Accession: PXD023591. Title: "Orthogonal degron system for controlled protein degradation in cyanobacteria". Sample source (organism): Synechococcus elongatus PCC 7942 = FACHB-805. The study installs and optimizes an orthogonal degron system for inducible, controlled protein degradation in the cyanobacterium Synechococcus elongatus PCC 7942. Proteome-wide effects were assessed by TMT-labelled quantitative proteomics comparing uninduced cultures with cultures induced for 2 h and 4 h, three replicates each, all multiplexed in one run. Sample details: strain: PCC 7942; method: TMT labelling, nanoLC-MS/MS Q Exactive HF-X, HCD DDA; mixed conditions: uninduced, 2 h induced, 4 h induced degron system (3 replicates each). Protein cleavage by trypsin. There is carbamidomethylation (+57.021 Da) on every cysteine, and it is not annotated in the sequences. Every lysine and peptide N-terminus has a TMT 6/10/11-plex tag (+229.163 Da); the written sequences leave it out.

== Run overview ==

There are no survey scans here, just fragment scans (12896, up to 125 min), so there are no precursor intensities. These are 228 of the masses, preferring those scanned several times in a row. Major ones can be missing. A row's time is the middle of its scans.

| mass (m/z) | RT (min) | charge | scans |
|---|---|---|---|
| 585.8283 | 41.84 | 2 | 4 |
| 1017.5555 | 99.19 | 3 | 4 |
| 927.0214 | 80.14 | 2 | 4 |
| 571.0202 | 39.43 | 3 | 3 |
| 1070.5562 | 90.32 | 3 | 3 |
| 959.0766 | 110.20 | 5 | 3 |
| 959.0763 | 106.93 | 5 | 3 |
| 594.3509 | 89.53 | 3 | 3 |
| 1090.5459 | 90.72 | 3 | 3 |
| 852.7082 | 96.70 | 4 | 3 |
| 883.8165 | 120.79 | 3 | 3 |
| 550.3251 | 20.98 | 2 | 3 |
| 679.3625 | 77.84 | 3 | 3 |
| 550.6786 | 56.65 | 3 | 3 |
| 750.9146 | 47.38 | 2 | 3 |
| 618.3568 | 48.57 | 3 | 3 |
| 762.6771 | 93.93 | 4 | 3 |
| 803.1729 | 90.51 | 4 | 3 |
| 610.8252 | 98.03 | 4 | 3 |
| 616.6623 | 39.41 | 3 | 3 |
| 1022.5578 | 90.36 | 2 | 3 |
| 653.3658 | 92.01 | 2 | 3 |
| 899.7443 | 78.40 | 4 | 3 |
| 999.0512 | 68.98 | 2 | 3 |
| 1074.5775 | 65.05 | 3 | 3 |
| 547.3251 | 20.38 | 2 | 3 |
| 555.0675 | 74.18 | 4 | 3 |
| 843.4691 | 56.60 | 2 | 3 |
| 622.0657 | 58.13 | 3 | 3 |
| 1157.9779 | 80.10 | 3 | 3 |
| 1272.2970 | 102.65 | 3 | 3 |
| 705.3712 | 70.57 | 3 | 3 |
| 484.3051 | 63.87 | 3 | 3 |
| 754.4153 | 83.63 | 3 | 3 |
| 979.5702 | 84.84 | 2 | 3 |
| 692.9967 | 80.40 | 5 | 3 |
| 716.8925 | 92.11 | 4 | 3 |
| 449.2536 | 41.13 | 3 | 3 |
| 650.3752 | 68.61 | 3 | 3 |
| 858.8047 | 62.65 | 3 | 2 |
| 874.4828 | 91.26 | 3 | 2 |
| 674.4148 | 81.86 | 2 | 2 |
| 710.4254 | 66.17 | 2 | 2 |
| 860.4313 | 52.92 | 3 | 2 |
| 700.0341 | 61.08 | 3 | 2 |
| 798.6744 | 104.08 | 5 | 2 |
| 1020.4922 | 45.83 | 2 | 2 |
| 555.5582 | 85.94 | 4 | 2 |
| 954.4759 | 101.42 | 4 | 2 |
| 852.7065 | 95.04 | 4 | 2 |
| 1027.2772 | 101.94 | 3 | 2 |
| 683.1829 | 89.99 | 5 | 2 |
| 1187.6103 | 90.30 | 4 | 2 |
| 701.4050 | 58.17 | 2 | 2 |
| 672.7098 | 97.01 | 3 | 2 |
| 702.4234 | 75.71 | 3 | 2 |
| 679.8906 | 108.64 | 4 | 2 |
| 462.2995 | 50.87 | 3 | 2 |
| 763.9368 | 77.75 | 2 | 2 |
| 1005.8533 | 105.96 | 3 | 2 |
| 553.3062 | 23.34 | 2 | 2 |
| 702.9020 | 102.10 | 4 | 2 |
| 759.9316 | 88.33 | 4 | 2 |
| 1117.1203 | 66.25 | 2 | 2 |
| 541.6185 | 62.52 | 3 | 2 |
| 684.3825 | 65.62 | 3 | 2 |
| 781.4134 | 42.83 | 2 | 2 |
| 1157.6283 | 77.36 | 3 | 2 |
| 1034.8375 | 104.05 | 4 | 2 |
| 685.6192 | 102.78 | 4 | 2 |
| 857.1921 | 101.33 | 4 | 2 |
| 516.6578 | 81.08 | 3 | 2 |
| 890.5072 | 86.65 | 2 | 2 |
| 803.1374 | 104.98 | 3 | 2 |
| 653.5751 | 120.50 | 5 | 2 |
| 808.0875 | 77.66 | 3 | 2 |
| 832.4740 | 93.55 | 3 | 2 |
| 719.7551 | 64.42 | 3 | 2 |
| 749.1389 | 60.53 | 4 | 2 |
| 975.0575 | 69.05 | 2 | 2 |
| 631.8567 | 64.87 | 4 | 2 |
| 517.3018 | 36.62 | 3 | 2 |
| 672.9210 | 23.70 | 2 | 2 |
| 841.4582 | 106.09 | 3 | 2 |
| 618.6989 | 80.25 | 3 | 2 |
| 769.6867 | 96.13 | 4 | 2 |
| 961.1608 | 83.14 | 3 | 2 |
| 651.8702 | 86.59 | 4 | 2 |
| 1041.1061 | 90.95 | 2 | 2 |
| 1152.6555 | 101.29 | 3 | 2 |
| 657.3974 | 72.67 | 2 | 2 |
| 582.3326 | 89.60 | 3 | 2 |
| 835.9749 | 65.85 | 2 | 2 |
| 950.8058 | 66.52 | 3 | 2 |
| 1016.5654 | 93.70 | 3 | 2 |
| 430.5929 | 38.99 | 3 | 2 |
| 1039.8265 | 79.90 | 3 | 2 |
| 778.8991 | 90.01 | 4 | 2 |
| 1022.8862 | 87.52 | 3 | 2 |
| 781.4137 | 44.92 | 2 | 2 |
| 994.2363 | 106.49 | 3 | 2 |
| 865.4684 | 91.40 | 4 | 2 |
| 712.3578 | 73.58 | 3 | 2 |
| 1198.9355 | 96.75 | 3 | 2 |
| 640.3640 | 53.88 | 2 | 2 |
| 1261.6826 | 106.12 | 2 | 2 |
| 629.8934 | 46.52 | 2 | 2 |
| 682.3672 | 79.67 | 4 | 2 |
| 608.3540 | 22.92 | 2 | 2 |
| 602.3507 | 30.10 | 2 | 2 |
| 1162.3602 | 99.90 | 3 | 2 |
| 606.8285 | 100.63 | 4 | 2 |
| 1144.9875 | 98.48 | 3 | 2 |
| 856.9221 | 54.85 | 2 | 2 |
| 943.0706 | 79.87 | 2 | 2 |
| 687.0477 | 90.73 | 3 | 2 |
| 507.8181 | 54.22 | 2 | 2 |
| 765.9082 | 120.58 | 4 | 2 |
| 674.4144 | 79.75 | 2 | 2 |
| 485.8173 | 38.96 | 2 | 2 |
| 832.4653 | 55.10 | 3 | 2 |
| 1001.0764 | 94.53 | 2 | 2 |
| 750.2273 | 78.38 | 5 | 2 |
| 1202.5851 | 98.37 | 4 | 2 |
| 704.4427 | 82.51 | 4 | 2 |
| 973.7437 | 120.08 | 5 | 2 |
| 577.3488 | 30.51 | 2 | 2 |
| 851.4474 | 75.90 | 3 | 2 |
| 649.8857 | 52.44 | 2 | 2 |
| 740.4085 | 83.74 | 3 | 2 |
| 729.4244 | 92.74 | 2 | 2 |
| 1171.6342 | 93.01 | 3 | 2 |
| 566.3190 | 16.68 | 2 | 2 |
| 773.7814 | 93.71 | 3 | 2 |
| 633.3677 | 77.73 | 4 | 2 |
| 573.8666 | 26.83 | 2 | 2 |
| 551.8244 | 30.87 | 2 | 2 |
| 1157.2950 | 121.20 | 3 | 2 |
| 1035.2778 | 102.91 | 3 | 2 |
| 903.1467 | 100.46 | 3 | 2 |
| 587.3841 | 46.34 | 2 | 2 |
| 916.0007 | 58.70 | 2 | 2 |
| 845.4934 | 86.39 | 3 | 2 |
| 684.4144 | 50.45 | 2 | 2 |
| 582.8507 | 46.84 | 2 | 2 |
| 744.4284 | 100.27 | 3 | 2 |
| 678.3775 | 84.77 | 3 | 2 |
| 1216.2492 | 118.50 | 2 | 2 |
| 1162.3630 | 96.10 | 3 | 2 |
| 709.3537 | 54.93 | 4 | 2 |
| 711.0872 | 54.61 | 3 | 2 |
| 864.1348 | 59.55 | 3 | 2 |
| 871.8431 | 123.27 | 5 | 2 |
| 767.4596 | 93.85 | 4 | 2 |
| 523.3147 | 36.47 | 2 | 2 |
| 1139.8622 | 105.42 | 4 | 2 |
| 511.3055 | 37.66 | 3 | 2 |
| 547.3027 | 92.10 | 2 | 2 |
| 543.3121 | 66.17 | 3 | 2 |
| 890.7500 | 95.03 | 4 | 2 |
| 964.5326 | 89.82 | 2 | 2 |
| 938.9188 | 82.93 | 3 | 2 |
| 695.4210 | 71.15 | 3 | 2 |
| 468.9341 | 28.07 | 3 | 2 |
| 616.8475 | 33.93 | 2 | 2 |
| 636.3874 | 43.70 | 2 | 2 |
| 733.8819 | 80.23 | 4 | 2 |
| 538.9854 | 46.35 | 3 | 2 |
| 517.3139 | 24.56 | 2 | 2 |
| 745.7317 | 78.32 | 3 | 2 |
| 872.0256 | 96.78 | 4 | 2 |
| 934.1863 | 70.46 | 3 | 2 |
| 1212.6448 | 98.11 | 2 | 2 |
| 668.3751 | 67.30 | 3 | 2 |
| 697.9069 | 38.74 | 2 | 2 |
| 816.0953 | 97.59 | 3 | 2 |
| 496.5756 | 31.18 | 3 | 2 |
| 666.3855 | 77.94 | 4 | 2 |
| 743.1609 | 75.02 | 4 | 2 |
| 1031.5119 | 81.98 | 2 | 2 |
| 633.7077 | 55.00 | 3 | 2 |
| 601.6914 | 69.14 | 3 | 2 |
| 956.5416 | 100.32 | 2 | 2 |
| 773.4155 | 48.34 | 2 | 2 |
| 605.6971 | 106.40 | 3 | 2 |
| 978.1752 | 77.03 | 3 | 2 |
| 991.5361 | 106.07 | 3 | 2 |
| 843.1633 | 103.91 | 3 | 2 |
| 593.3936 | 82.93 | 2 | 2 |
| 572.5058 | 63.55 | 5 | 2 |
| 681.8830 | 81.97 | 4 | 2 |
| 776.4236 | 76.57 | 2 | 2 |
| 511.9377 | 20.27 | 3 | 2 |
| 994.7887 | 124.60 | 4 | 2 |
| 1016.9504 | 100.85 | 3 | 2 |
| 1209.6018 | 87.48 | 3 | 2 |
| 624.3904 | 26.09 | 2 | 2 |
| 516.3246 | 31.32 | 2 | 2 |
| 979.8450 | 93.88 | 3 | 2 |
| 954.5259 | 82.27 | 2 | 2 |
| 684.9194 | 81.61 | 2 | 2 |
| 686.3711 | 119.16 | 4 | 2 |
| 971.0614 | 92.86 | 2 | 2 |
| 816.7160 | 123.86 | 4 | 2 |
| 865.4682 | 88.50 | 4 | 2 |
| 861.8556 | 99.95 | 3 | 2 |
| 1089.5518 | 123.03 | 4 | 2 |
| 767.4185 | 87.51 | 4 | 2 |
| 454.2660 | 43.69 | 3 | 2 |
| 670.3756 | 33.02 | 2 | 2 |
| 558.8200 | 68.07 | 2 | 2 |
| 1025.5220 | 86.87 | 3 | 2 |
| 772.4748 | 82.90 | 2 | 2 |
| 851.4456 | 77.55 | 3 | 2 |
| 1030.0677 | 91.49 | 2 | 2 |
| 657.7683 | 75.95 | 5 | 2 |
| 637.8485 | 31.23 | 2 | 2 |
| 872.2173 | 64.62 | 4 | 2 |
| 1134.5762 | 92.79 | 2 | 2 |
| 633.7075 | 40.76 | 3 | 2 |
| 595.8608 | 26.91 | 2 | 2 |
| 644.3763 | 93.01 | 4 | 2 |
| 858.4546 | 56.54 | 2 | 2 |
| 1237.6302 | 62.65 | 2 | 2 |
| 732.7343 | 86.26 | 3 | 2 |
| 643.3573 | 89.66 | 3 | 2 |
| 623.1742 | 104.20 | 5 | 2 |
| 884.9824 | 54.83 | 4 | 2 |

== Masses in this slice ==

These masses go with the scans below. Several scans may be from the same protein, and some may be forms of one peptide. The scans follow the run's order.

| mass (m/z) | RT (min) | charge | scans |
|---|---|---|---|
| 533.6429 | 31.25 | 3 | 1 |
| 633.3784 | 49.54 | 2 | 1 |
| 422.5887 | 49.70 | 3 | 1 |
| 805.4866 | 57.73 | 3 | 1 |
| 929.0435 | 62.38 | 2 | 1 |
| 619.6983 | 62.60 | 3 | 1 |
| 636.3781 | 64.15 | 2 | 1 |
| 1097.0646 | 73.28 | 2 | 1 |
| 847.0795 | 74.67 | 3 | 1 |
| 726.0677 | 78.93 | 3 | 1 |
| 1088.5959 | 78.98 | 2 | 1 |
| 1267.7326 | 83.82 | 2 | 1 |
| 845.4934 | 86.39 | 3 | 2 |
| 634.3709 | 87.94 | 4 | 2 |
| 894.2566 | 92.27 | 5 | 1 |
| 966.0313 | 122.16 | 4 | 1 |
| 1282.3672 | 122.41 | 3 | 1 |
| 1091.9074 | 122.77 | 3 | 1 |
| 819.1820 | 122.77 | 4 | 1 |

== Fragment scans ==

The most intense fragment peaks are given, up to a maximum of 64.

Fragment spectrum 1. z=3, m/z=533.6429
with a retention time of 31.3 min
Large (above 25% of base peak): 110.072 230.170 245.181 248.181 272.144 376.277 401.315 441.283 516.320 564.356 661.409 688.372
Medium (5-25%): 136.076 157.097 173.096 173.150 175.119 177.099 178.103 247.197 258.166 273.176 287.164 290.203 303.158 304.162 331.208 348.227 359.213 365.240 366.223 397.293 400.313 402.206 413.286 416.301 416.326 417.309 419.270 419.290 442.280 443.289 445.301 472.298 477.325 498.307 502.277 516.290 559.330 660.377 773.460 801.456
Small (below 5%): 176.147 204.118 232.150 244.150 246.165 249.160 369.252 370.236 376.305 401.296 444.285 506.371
What it could be: {"EISELHPSTK": "very high"}
Peak assignments:
110.07,imm(H)
230.17,tag ion
331.21,y4^2
359.21,b1
376.28,y1
472.30,b2
477.33,y2
559.33,b3
564.36,y3
660.38,a4
661.41,y4
688.37,b4
773.46,a5
801.46,b5

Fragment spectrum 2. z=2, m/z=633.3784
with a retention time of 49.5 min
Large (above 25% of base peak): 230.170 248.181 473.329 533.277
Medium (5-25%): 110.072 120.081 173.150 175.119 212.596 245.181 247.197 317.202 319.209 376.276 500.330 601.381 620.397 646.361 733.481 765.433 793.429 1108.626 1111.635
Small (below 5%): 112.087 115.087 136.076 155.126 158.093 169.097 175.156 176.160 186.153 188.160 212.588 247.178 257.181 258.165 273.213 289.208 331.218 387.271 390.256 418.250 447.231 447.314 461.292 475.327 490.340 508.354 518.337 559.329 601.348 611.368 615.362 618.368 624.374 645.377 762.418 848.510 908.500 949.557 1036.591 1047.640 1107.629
What it could be: {"STDIFPK": "very high"}
Peak assignments:
120.08,imm(F)
230.17,tag ion
289.21,a1
317.20,b1
376.28,y1
390.26,a2
418.25,b2
473.33,y2
533.28,b3
618.37,a4
620.40,y3
624.37,parent-H2O^2
646.36,b4
733.48,y4
765.43,a5
793.43,b5
848.51,y5
949.56,y6

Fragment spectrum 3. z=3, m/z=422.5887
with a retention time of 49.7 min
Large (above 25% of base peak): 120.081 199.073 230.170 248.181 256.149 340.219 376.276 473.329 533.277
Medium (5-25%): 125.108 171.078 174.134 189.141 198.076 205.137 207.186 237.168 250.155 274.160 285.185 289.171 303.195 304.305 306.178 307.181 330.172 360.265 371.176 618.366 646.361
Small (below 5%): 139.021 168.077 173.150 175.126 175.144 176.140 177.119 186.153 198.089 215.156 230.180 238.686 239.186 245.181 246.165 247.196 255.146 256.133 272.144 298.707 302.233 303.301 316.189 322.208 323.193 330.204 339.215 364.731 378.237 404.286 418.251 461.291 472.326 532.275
Same neutral mass as scan 2, at another charge and at about the same time. Shared peaks include that scan's b2, b3, b4, y1 and y2.
What it could be: {"STDIFPK": "very high"}
Peak assignments:
120.08,imm(F)
230.17,tag ion
237.17,y2^2
376.28,y1
418.25,b2
473.33,y2
533.28,b3
618.37,a4
646.36,b4

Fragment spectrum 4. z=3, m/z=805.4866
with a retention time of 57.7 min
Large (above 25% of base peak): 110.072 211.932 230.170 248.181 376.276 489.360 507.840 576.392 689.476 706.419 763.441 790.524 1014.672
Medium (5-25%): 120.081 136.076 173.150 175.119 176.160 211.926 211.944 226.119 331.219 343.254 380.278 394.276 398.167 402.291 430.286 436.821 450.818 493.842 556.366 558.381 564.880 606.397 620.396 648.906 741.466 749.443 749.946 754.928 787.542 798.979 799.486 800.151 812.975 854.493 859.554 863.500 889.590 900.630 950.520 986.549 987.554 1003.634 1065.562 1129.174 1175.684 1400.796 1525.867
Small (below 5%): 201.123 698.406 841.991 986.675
What it could be: {"TVKLNPQGDNVTLSLK": "very high"}
Peak assignments:
201.12,internal VT
226.12,internal PQ
230.17,tag ion
331.22,b1
376.28,y1
394.28,b3^2
398.17,internal PQGD
402.29,a2
430.29,b2
450.82,b4^2
489.36,y2
507.84,b5^2
556.37,b6^2
558.38,y3-H2O
576.39,y3
620.40,b7^2
648.91,b8^2
689.48,y4
706.42,b9^2
754.93,b10-NH3^2
763.44,b10^2
787.54,b3
790.52,y5
799.49,parent-H2O^3
812.98,b11^2
854.49,b12-H2O^2
863.50,b12^2
889.59,y6
900.63,b4
986.68,a5
1003.63,y7
1014.67,b5
1175.68,y9
1400.80,y11
1525.87,b10

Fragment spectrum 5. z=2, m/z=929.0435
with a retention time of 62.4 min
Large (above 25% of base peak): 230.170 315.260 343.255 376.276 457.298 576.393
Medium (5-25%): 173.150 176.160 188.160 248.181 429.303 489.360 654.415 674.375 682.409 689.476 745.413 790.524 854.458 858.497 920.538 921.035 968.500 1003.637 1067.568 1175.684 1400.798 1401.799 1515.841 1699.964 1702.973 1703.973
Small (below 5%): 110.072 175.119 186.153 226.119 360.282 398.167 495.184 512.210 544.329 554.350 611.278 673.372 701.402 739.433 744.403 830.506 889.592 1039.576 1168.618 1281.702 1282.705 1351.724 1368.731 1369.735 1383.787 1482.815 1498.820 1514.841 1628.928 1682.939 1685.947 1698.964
Compared with scan 4, the neutral mass is about 557.37 Da lighter. Recurring here: that scan's y2, y3, y4, y5, y6, y7, y9 and y11. Moved by the same mass: scan 4's b5 to 457.30 (b2 here), b10 to 968.50 (b7 here).
What it could be: {"LNPQGDNVTLSLK": "very high"}
Peak assignments:
226.12,internal PQ
230.17,tag ion
315.26,a1
343.26,b1
376.28,y1
398.17,internal PQGD
429.30,a2
457.30,b2
489.36,y2
512.21,internal PQGDN
554.35,b3
576.39,y3
611.28,internal PQGDNV
654.42,a4
682.41,b4
689.48,y4
739.43,b5
790.52,y5
854.46,b6
889.59,y6
920.54,parent-NH3^2
968.50,b7
1003.64,y7
1039.58,a8
1067.57,b8
1168.62,b9
1175.68,y9
1281.70,b10
1282.71,b10 iso1
1368.73,b11
1369.74,b11 iso1
1400.80,y11
1401.80,y11 iso1
1514.84,y12
1515.84,y12 iso1

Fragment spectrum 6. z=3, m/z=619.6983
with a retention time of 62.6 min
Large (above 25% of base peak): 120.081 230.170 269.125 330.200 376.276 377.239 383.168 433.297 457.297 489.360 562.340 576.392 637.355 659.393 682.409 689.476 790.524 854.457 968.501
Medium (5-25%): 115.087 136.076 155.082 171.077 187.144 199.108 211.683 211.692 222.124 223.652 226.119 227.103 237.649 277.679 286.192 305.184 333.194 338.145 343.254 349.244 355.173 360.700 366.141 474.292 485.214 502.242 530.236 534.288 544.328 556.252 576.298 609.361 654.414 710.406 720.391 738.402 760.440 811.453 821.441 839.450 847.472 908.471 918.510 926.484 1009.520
Same neutral mass as scan 5, in a different charge state and at about the same time. Shared peaks include that scan's b4, b6, b7, y1, y2, y3, y4 and y5.
What it could be: {"LNPQGDNVTLSLK": "very high"}
Peak assignments:
230.17,tag ion
343.25,b1
376.28,y1
457.30,b2
489.36,y2
576.39,y3
654.41,a4
682.41,b4
689.48,y4
790.52,y5
854.46,b6
968.50,b7
Probable co-eluting peptide: FPYTTSTPGNNFASTPEGK [z=4] - y2 433.30, b2 474.29, y3 562.34, b3 637.36, y4 659.39, b4 738.40, y5 760.44, b5 839.45, y6 847.47, y7 918.51, b6 926.48

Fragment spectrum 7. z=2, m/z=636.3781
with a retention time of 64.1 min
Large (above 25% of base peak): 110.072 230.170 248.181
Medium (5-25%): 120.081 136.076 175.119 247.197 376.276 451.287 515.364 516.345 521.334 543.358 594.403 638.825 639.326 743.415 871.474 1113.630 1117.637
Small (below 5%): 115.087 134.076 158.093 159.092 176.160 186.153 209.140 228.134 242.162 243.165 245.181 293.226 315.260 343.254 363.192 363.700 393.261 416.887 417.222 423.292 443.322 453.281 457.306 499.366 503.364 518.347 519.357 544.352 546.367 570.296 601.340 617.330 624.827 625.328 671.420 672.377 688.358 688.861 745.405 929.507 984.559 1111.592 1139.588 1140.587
What it could be: {"LEEAAQLLR": "high"}
Peak assignments:
158.09,y1-NH3
175.12,y1
230.17,tag ion
315.26,a1
343.25,b1
601.34,b3
671.42,y6
672.38,b4
743.42,b5
871.47,b6
929.51,y8
984.56,b7

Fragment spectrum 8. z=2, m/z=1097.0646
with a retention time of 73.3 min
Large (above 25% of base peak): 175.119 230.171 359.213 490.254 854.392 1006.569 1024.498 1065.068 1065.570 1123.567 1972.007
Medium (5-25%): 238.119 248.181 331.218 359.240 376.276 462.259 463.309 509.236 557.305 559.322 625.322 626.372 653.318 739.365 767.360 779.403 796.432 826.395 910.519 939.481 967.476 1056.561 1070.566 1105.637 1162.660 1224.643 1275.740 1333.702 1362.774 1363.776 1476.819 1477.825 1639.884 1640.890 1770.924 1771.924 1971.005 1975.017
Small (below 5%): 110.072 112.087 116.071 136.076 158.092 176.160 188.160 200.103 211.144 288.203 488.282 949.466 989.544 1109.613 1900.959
What it could be: {"EMYNSLGVPLPGM(+15.99)AEAIR": "very high"}
Peak assignments:
112.09,imm(R-NH3)
136.08,imm(Y)
158.09,y1-NH3
175.12,y1
230.17,tag ion
288.20,y2
331.22,a1
359.21,b1
359.24,y3
462.26,a2
488.28,y4
490.25,b2
559.32,y5
625.32,a3
653.32,b3
739.37,a4
767.36,b4
796.43,y8-CH4SO
826.40,a5
854.39,b5
939.48,a6
949.47,b6-H2O
967.48,b6
1006.57,y10-CH4SO
1024.50,b7
1065.07,parent-CH4SO^2
1070.57,y10
1105.64,y11-CH4SO
1123.57,b8
1162.66,y12-CH4SO
1275.74,y13-CH4SO
1333.70,b10
1362.77,y14-CH4SO
1363.78,y14-CH4SO iso1
1476.82,y15-CH4SO
1477.83,y15-CH4SO iso1
1639.88,y16-CH4SO
1640.89,y16-CH4SO iso1
1770.92,y17-CH4SO
1771.92,y17-CH4SO iso1

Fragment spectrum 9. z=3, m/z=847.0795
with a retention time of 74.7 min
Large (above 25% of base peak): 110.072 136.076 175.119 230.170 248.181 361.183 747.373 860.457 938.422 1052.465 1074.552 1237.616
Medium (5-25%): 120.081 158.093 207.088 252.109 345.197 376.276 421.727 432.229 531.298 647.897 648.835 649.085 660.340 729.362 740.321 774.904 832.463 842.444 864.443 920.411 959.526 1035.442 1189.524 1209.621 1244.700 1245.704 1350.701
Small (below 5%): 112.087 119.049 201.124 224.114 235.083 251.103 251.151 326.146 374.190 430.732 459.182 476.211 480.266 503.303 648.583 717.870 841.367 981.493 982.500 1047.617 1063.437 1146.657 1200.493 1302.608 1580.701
What it could be: {"DSVESLVDYLHNPTTYDGER": "very high"}
Peak assignments:
110.07,imm(H)
112.09,imm(R-NH3)
136.08,imm(Y)
158.09,y1-NH3
175.12,y1
201.12,internal SL
224.11,internal HN-CO
230.17,tag ion
251.15,internal LH
252.11,internal HN
345.20,b1
361.18,y3
432.23,b2
459.18,y4-NH3
476.21,y4
503.30,a3
531.30,b3
660.34,b4
729.36,b5-H2O
740.32,y6
747.37,b5
832.46,a6
841.37,y7
842.44,b6-H2O
860.46,b6
920.41,y8-H2O
938.42,y8
959.53,b7
1035.44,y9-NH3
1052.47,y9
1074.55,b8
1189.52,y10
1209.62,a9
1237.62,b9
1302.61,y11
1350.70,b10
1580.70,y13

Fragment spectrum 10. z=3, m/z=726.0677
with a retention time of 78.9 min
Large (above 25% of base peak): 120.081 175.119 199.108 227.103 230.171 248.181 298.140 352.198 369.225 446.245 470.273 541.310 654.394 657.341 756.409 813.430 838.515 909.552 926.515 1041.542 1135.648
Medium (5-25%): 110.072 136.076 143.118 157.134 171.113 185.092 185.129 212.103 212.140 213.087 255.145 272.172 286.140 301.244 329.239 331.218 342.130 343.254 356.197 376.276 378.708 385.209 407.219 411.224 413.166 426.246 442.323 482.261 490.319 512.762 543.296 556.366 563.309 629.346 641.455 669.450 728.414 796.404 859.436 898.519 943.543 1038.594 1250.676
What it could be: {"TDPNVGLDPEALALATPPR": "very high"}
Peak assignments:
143.12,internal GL-CO
157.13,internal AL-CO
171.11,internal GL
175.12,y1
185.09,internal DP-CO
185.13,internal AL
199.11,internal TP
212.10,internal PN
213.09,internal DP
227.10,internal PE
230.17,tag ion
255.15,y2-NH3
272.17,y2
286.14,internal GLD
298.14,internal PEA
331.22,b1
342.13,internal DPE
352.20,y3-NH3
369.23,y3
385.21,internal VGLD
411.22,internal PEAL
413.17,internal DPEA
446.25,b2
470.27,y4
482.26,internal PEALA
541.31,y5
543.30,b3
629.35,a4
654.39,y6
657.34,b4
728.41,a5
756.41,b5
796.40,b6-NH3
813.43,b6
838.52,y8
898.52,a7
909.55,y9
926.52,b7
1038.59,y10
1041.54,b8
1135.65,y11
1250.68,y12

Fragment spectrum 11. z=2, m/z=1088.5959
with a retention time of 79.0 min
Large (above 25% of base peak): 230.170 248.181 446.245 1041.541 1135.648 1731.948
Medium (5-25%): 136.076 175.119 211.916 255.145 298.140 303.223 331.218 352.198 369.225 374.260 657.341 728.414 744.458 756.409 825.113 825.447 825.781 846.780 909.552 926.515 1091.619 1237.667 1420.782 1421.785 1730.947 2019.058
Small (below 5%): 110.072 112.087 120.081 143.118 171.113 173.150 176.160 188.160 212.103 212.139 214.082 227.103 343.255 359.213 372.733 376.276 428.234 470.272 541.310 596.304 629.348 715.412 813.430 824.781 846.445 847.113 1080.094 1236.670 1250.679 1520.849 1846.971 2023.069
The same neutral mass as scan 10, in a different charge state and at about the same time. Shared peaks include scan 10's b8, y1, y3, y4, y5, y9, y11 and y12.
What it could be: {"TDPNVGLDPEALALATPPR": "very high"}
Peak assignments:
112.09,imm(R-NH3)
143.12,internal GL-CO
171.11,internal GL
175.12,y1
212.10,internal PN
227.10,internal PE
230.17,tag ion
255.15,y2-NH3
298.14,internal PEA
303.22,a1
331.22,b1
352.20,y3-NH3
369.23,y3
428.23,b2-H2O
446.25,b2
470.27,y4
541.31,y5
596.30,internal PNVGLD
629.35,a4
657.34,b4
728.41,a5
756.41,b5
813.43,b6
909.55,y9
926.52,b7
1041.54,b8
1135.65,y11
1250.68,y12
1420.78,y14
1421.79,y14 iso1
1730.95,y17

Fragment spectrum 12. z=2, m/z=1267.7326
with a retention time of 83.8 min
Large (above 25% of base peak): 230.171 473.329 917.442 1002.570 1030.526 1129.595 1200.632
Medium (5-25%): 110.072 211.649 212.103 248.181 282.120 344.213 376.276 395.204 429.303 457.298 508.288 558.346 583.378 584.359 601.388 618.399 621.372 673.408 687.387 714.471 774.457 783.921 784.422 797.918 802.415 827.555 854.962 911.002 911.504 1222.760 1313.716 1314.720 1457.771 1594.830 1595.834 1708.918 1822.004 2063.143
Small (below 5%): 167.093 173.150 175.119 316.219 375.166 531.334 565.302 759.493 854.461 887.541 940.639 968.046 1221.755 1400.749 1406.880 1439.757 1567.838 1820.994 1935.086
What it could be: {"NLTEDDLVAISGHILLQPK": "very high"}
Peak assignments:
110.07,imm(H)
230.17,tag ion
282.12,internal SGH
316.22,a1
344.21,b1
376.28,y1
395.20,internal ISGH
429.30,a2
457.30,b2
473.33,y2
558.35,b3
583.38,y3-H2O
584.36,y3-NH3
601.39,y3
687.39,b4
714.47,y4
797.92,b13^2
802.42,b5
827.56,y5
854.46,b14^2
854.96,b14^2 iso1
911.00,b15^2
911.50,b15^2 iso1
917.44,b6
940.64,y6
1030.53,b7
1129.60,b8
1200.63,b9
1221.76,y9
1222.76,y9 iso1
1313.72,b10
1314.72,b10 iso1
1400.75,b11
1439.76,b12-H2O
1457.77,b12
1594.83,b13
1595.83,b13 iso1
1820.99,b15
1822.00,b15 iso1

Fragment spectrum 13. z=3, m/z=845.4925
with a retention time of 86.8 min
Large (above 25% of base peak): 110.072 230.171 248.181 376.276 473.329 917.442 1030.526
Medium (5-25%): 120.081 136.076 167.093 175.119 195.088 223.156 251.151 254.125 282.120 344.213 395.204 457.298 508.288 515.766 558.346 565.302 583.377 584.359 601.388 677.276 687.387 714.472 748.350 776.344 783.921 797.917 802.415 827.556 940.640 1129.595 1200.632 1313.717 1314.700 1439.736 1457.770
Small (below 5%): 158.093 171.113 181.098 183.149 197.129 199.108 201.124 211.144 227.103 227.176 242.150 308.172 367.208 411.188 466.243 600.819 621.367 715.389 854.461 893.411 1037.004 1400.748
Same neutral mass as scan 12, at another charge, but 3 min later. Shared peaks include scan 12's b13^2, b14^2, y1, y2, y3, y4, y5 and y6.
What it could be: {"NLTEDDLVAISGHILLQPK": "very high"}
Peak assignments:
110.07,imm(H)
167.09,internal GH-CO
171.11,internal VA
195.09,internal GH
201.12,internal IS
223.16,internal HI-CO
227.18,internal IL
230.17,tag ion
242.15,internal LQ
251.15,internal HI
282.12,internal SGH
308.17,internal GHI
344.21,b1
376.28,y1
395.20,internal ISGH
457.30,b2
473.33,y2
558.35,b3
583.38,y3-H2O
584.36,y3-NH3
601.39,y3
687.39,b4
714.47,y4
797.92,b13^2
802.42,b5
827.56,y5
854.46,b14^2
917.44,b6
940.64,y6
1030.53,b7
1129.60,b8
1200.63,b9
1313.72,b10
1400.75,b11
1457.77,b12

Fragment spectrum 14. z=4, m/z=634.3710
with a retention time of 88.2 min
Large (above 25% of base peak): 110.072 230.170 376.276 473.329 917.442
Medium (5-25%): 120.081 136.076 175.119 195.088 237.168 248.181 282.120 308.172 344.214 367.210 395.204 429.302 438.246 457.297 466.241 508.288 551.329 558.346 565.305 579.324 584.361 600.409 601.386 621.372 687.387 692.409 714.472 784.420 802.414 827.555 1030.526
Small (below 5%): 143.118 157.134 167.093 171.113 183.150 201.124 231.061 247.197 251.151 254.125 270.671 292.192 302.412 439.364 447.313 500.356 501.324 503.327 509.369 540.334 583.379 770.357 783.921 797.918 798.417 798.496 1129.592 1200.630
Same neutral mass as scan 13, at another charge. The peaks in common include scan 13's b8, b9, b13^2, y1, y2, y3, y4 and y5.
What it could be: {"NLTEDDLVAISGHILLQPK": "very high"}
Peak assignments:
110.07,imm(H)
143.12,internal VA-CO
167.09,internal GH-CO
171.11,internal VA
195.09,internal GH
201.12,internal IS
230.17,tag ion
231.06,internal DD
237.17,y2^2
251.15,internal HI
282.12,internal SGH
308.17,internal GHI
344.21,b1
376.28,y1
395.20,internal ISGH
429.30,a2
457.30,b2
473.33,y2
540.33,b3-H2O
558.35,b3
583.38,y3-H2O
584.36,y3-NH3
601.39,y3
687.39,b4
714.47,y4
797.92,b13^2
798.42,b13^2 iso1
802.41,b5
827.56,y5
917.44,b6
1030.53,b7
1129.59,b8
1200.63,b9

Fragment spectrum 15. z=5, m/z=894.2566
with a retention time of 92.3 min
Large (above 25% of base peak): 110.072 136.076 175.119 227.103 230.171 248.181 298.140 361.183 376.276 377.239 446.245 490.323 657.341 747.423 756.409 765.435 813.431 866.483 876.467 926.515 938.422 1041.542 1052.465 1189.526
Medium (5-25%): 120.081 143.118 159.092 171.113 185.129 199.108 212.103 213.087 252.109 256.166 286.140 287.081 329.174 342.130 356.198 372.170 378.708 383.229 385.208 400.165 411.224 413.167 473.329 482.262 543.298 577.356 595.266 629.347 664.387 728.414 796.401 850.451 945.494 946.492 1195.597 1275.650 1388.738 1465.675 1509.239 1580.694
Compared with scan 9, this peptide measures about 1928.03 Da heavier. Shared peaks include scan 9's y1, y3, y8, y9, y10 and y13.
What it could be: {"TDPNVGLDPEALALATPPRDSVESLVDYLHNPTTYDGER": "high"}
Peak assignments:
110.07,imm(H)
136.08,imm(Y)
143.12,internal GL-CO
171.11,internal GL
175.12,y1
185.13,internal AL
199.11,internal TP
212.10,internal PN
213.09,internal DP
227.10,internal PE
230.17,tag ion
252.11,internal HN
256.17,internal ALA
286.14,internal GLD
298.14,internal PEA
342.13,internal DPE
361.18,y3
383.23,internal LATP
385.21,internal VGLD
411.22,internal PEAL
413.17,internal DPEA
446.25,b2
482.26,internal PEALA
543.30,b3
595.27,y10^2
629.35,a4
657.34,b4
728.41,a5
756.41,b5
796.40,b6-NH3
813.43,b6
926.52,b7
938.42,y8
1041.54,b8
1052.47,y9
1189.53,y10
1465.68,y12
1580.69,y13

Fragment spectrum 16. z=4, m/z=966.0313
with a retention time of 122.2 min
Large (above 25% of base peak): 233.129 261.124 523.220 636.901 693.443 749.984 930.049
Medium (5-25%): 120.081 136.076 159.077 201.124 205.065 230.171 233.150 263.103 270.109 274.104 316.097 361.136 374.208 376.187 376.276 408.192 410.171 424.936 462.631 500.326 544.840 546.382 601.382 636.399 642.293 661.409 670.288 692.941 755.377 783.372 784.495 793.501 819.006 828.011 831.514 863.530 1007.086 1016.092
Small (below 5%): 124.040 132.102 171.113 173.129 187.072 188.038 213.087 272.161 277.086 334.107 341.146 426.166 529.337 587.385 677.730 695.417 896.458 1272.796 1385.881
What it could be: {"TLKEASLALLSSADATVAAPYFDFLIQGM(+15.99)ETI": "high"}
Peak assignments:
120.08,imm(F)
132.10,y1
136.08,imm(Y)
159.08,internal AS
171.11,internal VA
173.13,internal SL-CO
187.07,internal AD
201.12,internal SL
205.07,internal GM(+15.99)
230.17,tag ion
233.13,internal PY-CO
233.15,y2
261.12,internal PY
263.10,internal FD
272.16,internal ASL
274.10,internal SAD
277.09,internal M(+15.99)E
316.10,internal GM(+15.99)E-H2O
334.11,internal GM(+15.99)E
361.14,internal SSAD
376.19,internal DFL
408.19,internal PYF
410.17,internal FDF
426.17,internal YFD
523.22,internal PYFD
544.84,b6^2
601.38,b7^2
636.90,b8^2
670.29,internal PYFDF
693.44,b9^2
749.98,b10^2
783.37,internal PYFDFL
784.50,b11-H2O^2
793.50,b11^2
828.01,b12-H2O^2
863.53,b13-H2O^2
930.05,b14^2
1007.09,b16-H2O^2
1016.09,b16^2
1272.80,b8
1385.88,b9

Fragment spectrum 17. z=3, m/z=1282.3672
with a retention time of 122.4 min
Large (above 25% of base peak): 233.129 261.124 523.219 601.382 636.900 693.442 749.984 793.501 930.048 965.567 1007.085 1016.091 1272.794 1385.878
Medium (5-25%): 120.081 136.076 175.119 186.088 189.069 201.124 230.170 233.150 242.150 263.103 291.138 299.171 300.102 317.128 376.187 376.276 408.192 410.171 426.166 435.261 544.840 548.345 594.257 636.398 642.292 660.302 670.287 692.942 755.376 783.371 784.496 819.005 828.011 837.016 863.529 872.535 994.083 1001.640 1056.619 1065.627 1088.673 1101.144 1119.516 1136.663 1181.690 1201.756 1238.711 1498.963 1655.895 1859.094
Against scan 16, the neutral mass is about 16.02 Da lighter. The peaks in common include that scan's b8^2, b9, b9^2, b10^2, b11^2, b14^2, b16^2 and y2.
What it could be: {"TLKEASLALLSSADATVAAPYFDFLIQGMETI": "very high"}
Peak assignments:
120.08,imm(F)
136.08,imm(Y)
186.09,internal QG
189.07,internal GM
201.12,internal SL
230.17,tag ion
233.13,internal PY-CO
233.15,y2
242.15,internal IQ
261.12,internal PY
263.10,internal FD
299.17,internal IQG
317.13,internal QGM
376.19,internal DFL
408.19,internal PYF
410.17,internal FDF
426.17,internal YFD
523.22,internal PYFD
544.84,b6^2
601.38,b7^2
636.90,b8^2
660.30,y6-H2O
670.29,internal PYFDF
693.44,b9^2
749.98,b10^2
783.37,internal PYFDFL
784.50,b11-H2O^2
793.50,b11^2
828.01,b12-H2O^2
837.02,b12^2
863.53,b13-H2O^2
872.54,b13^2
930.05,b14^2
965.57,b15^2
1001.64,b5
1007.09,b16-H2O^2
1016.09,b16^2
1056.62,b17-H2O^2
1065.63,b17^2
1088.67,b6
1101.14,b18^2
1136.66,b19^2
1201.76,b7
1272.79,b8
1385.88,b9
1498.96,b10
1859.09,b14

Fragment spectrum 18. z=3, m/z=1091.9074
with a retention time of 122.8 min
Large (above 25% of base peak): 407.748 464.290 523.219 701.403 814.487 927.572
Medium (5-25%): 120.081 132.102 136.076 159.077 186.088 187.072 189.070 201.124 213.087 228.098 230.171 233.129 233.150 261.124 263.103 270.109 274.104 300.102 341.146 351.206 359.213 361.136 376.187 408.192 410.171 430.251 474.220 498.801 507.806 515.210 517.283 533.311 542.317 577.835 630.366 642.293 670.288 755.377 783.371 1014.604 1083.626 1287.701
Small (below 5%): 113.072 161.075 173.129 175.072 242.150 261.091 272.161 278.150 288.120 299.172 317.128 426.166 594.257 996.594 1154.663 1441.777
Against scan 17, the neutral mass is about 571.38 Da lighter. The peaks in common include scan 17's y2. Moved by the same mass: scan 17's b5 to 430.25 (b2 here), b6 to 517.28 (b3 here), b7 to 630.37 (b4 here), b8 to 701.40 (b5 here), b9 to 814.49 (b6 here).
What it could be: {"EASLALLSSADATVAAPYFDFLIQGMETI": "high"}
Peak assignments:
120.08,imm(F)
132.10,y1
136.08,imm(Y)
159.08,internal AS
161.08,internal GM-CO
173.13,internal SL-CO
175.07,internal SS
186.09,internal QG
187.07,internal AD
189.07,internal GM
201.12,internal SL
230.17,tag ion
233.13,internal PY-CO
233.15,y2
242.15,internal IQ
261.09,internal ME
261.12,internal PY
263.10,internal FD
270.11,internal DAT-H2O
272.16,internal ASL
274.10,internal SAD
288.12,internal DAT
299.17,internal IQG
317.13,internal QGM
359.21,b1
361.14,internal SSAD
376.19,internal DFL
408.19,internal PYF
410.17,internal FDF
426.17,internal YFD
430.25,b2
517.28,b3
523.22,internal PYFD
630.37,b4
670.29,internal PYFDF
701.40,b5
783.37,internal PYFDFL
814.49,b6
927.57,b7
996.59,b8-H2O
1014.60,b8
1083.63,b9-H2O
1154.66,b10-H2O
1287.70,b11
1441.78,b13-H2O

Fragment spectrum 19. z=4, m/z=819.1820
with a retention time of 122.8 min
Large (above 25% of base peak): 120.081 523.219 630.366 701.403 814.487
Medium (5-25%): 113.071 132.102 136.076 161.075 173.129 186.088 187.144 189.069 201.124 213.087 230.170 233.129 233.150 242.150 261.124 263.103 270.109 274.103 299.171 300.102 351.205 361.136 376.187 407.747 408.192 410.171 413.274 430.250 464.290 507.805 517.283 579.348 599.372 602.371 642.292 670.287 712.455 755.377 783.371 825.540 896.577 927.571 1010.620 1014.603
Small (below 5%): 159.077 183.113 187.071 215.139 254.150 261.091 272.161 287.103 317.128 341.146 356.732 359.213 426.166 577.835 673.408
Same neutral mass as scan 18, at another charge and at about the same time. Recurring here: that scan's b3, b4, b5, b6, b7, b8, y1 and y2.
What it could be: {"EASLALLSSADATVAAPYFDFLIQGMETI": "high"}
Peak assignments:
120.08,imm(F)
132.10,y1
136.08,imm(Y)
159.08,internal AS
161.08,internal GM-CO
173.13,internal SL-CO
183.11,internal SL-H2O
186.09,internal QG
187.07,internal AD
189.07,internal GM
201.12,internal SL
215.14,y2-H2O
230.17,tag ion
233.13,internal PY-CO
233.15,y2
242.15,internal IQ
254.15,internal ASL-H2O
261.09,internal ME
261.12,internal PY
263.10,internal FD
272.16,internal ASL
274.10,internal SAD
299.17,internal IQG
317.13,internal QGM
359.21,b1
361.14,internal SSAD
376.19,internal DFL
408.19,internal PYF
410.17,internal FDF
426.17,internal YFD
430.25,b2
517.28,b3
523.22,internal PYFD
602.37,a4
630.37,b4
670.29,internal PYFDF
673.41,a5
701.40,b5
783.37,internal PYFDFL
814.49,b6
927.57,b7
1014.60,b8
Probable co-eluting peptide: AGLQLLANFVTQVAAAQLQTVA [z=3] - b4 599.37, b5 712.46, b6 825.54, b7 896.58, b8 1010.62

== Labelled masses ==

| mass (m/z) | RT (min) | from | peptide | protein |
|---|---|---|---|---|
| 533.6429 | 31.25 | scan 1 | EISELHPSTK | psbV |
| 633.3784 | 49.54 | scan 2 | STDIFPK | psbV |
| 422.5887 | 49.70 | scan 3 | STDIFPK | psbV |
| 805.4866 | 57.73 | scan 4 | TVKLNPQGDNVTLSLK | psbV |
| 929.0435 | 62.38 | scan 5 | LNPQGDNVTLSLK | psbV |
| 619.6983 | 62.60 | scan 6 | LNPQGDNVTLSLK | psbV |
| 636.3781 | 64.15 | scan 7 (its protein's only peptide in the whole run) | LEEAAQLLR | Uncharacterized protein (Q31KE2) (rests on one peptide) |
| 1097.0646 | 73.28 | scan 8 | EMYNSLGVPLPGM(+15.99)AEAIR | syc1273_d |
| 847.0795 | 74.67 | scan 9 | DSVESLVDYLHNPTTYDGER | psbV |
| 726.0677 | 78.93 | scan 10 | TDPNVGLDPEALALATPPR | psbV |
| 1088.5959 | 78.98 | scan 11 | TDPNVGLDPEALALATPPR | psbV |
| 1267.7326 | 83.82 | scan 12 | NLTEDDLVAISGHILLQPK | psbV |
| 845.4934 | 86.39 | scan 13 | NLTEDDLVAISGHILLQPK | psbV |
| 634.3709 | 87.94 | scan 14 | NLTEDDLVAISGHILLQPK | psbV |
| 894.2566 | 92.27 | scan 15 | TDPNVGLDPEALALATPPRDSVESLVDYLHNPTTYDGER | psbV |
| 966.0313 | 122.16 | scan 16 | TLKEASLALLSSADATVAAPYFDFLIQGM(+15.99)ETI | syc1273_d |
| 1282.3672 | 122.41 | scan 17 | TLKEASLALLSSADATVAAPYFDFLIQGMETI | syc1273_d |
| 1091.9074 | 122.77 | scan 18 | EASLALLSSADATVAAPYFDFLIQGMETI | syc1273_d |
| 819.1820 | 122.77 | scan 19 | EASLALLSSADATVAAPYFDFLIQGMETI | syc1273_d |

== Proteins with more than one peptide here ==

- Scans 1, 2, 3, 4, 5, 6, 9, 10, 11, 12, 13, 14 and 15: 8 peptides of Photosystem II extrinsic protein V (psbV, Q31LM9). These scans cover residues 39-54, 78-133 and 136-154 of its 167 residues.
- Scans 8, 16, 17, 18 and 19: 3 peptides of Allophycocyanin alpha-B chain (syc1273_d, P11390). These scans cover residues 114-163 of its 163 residues.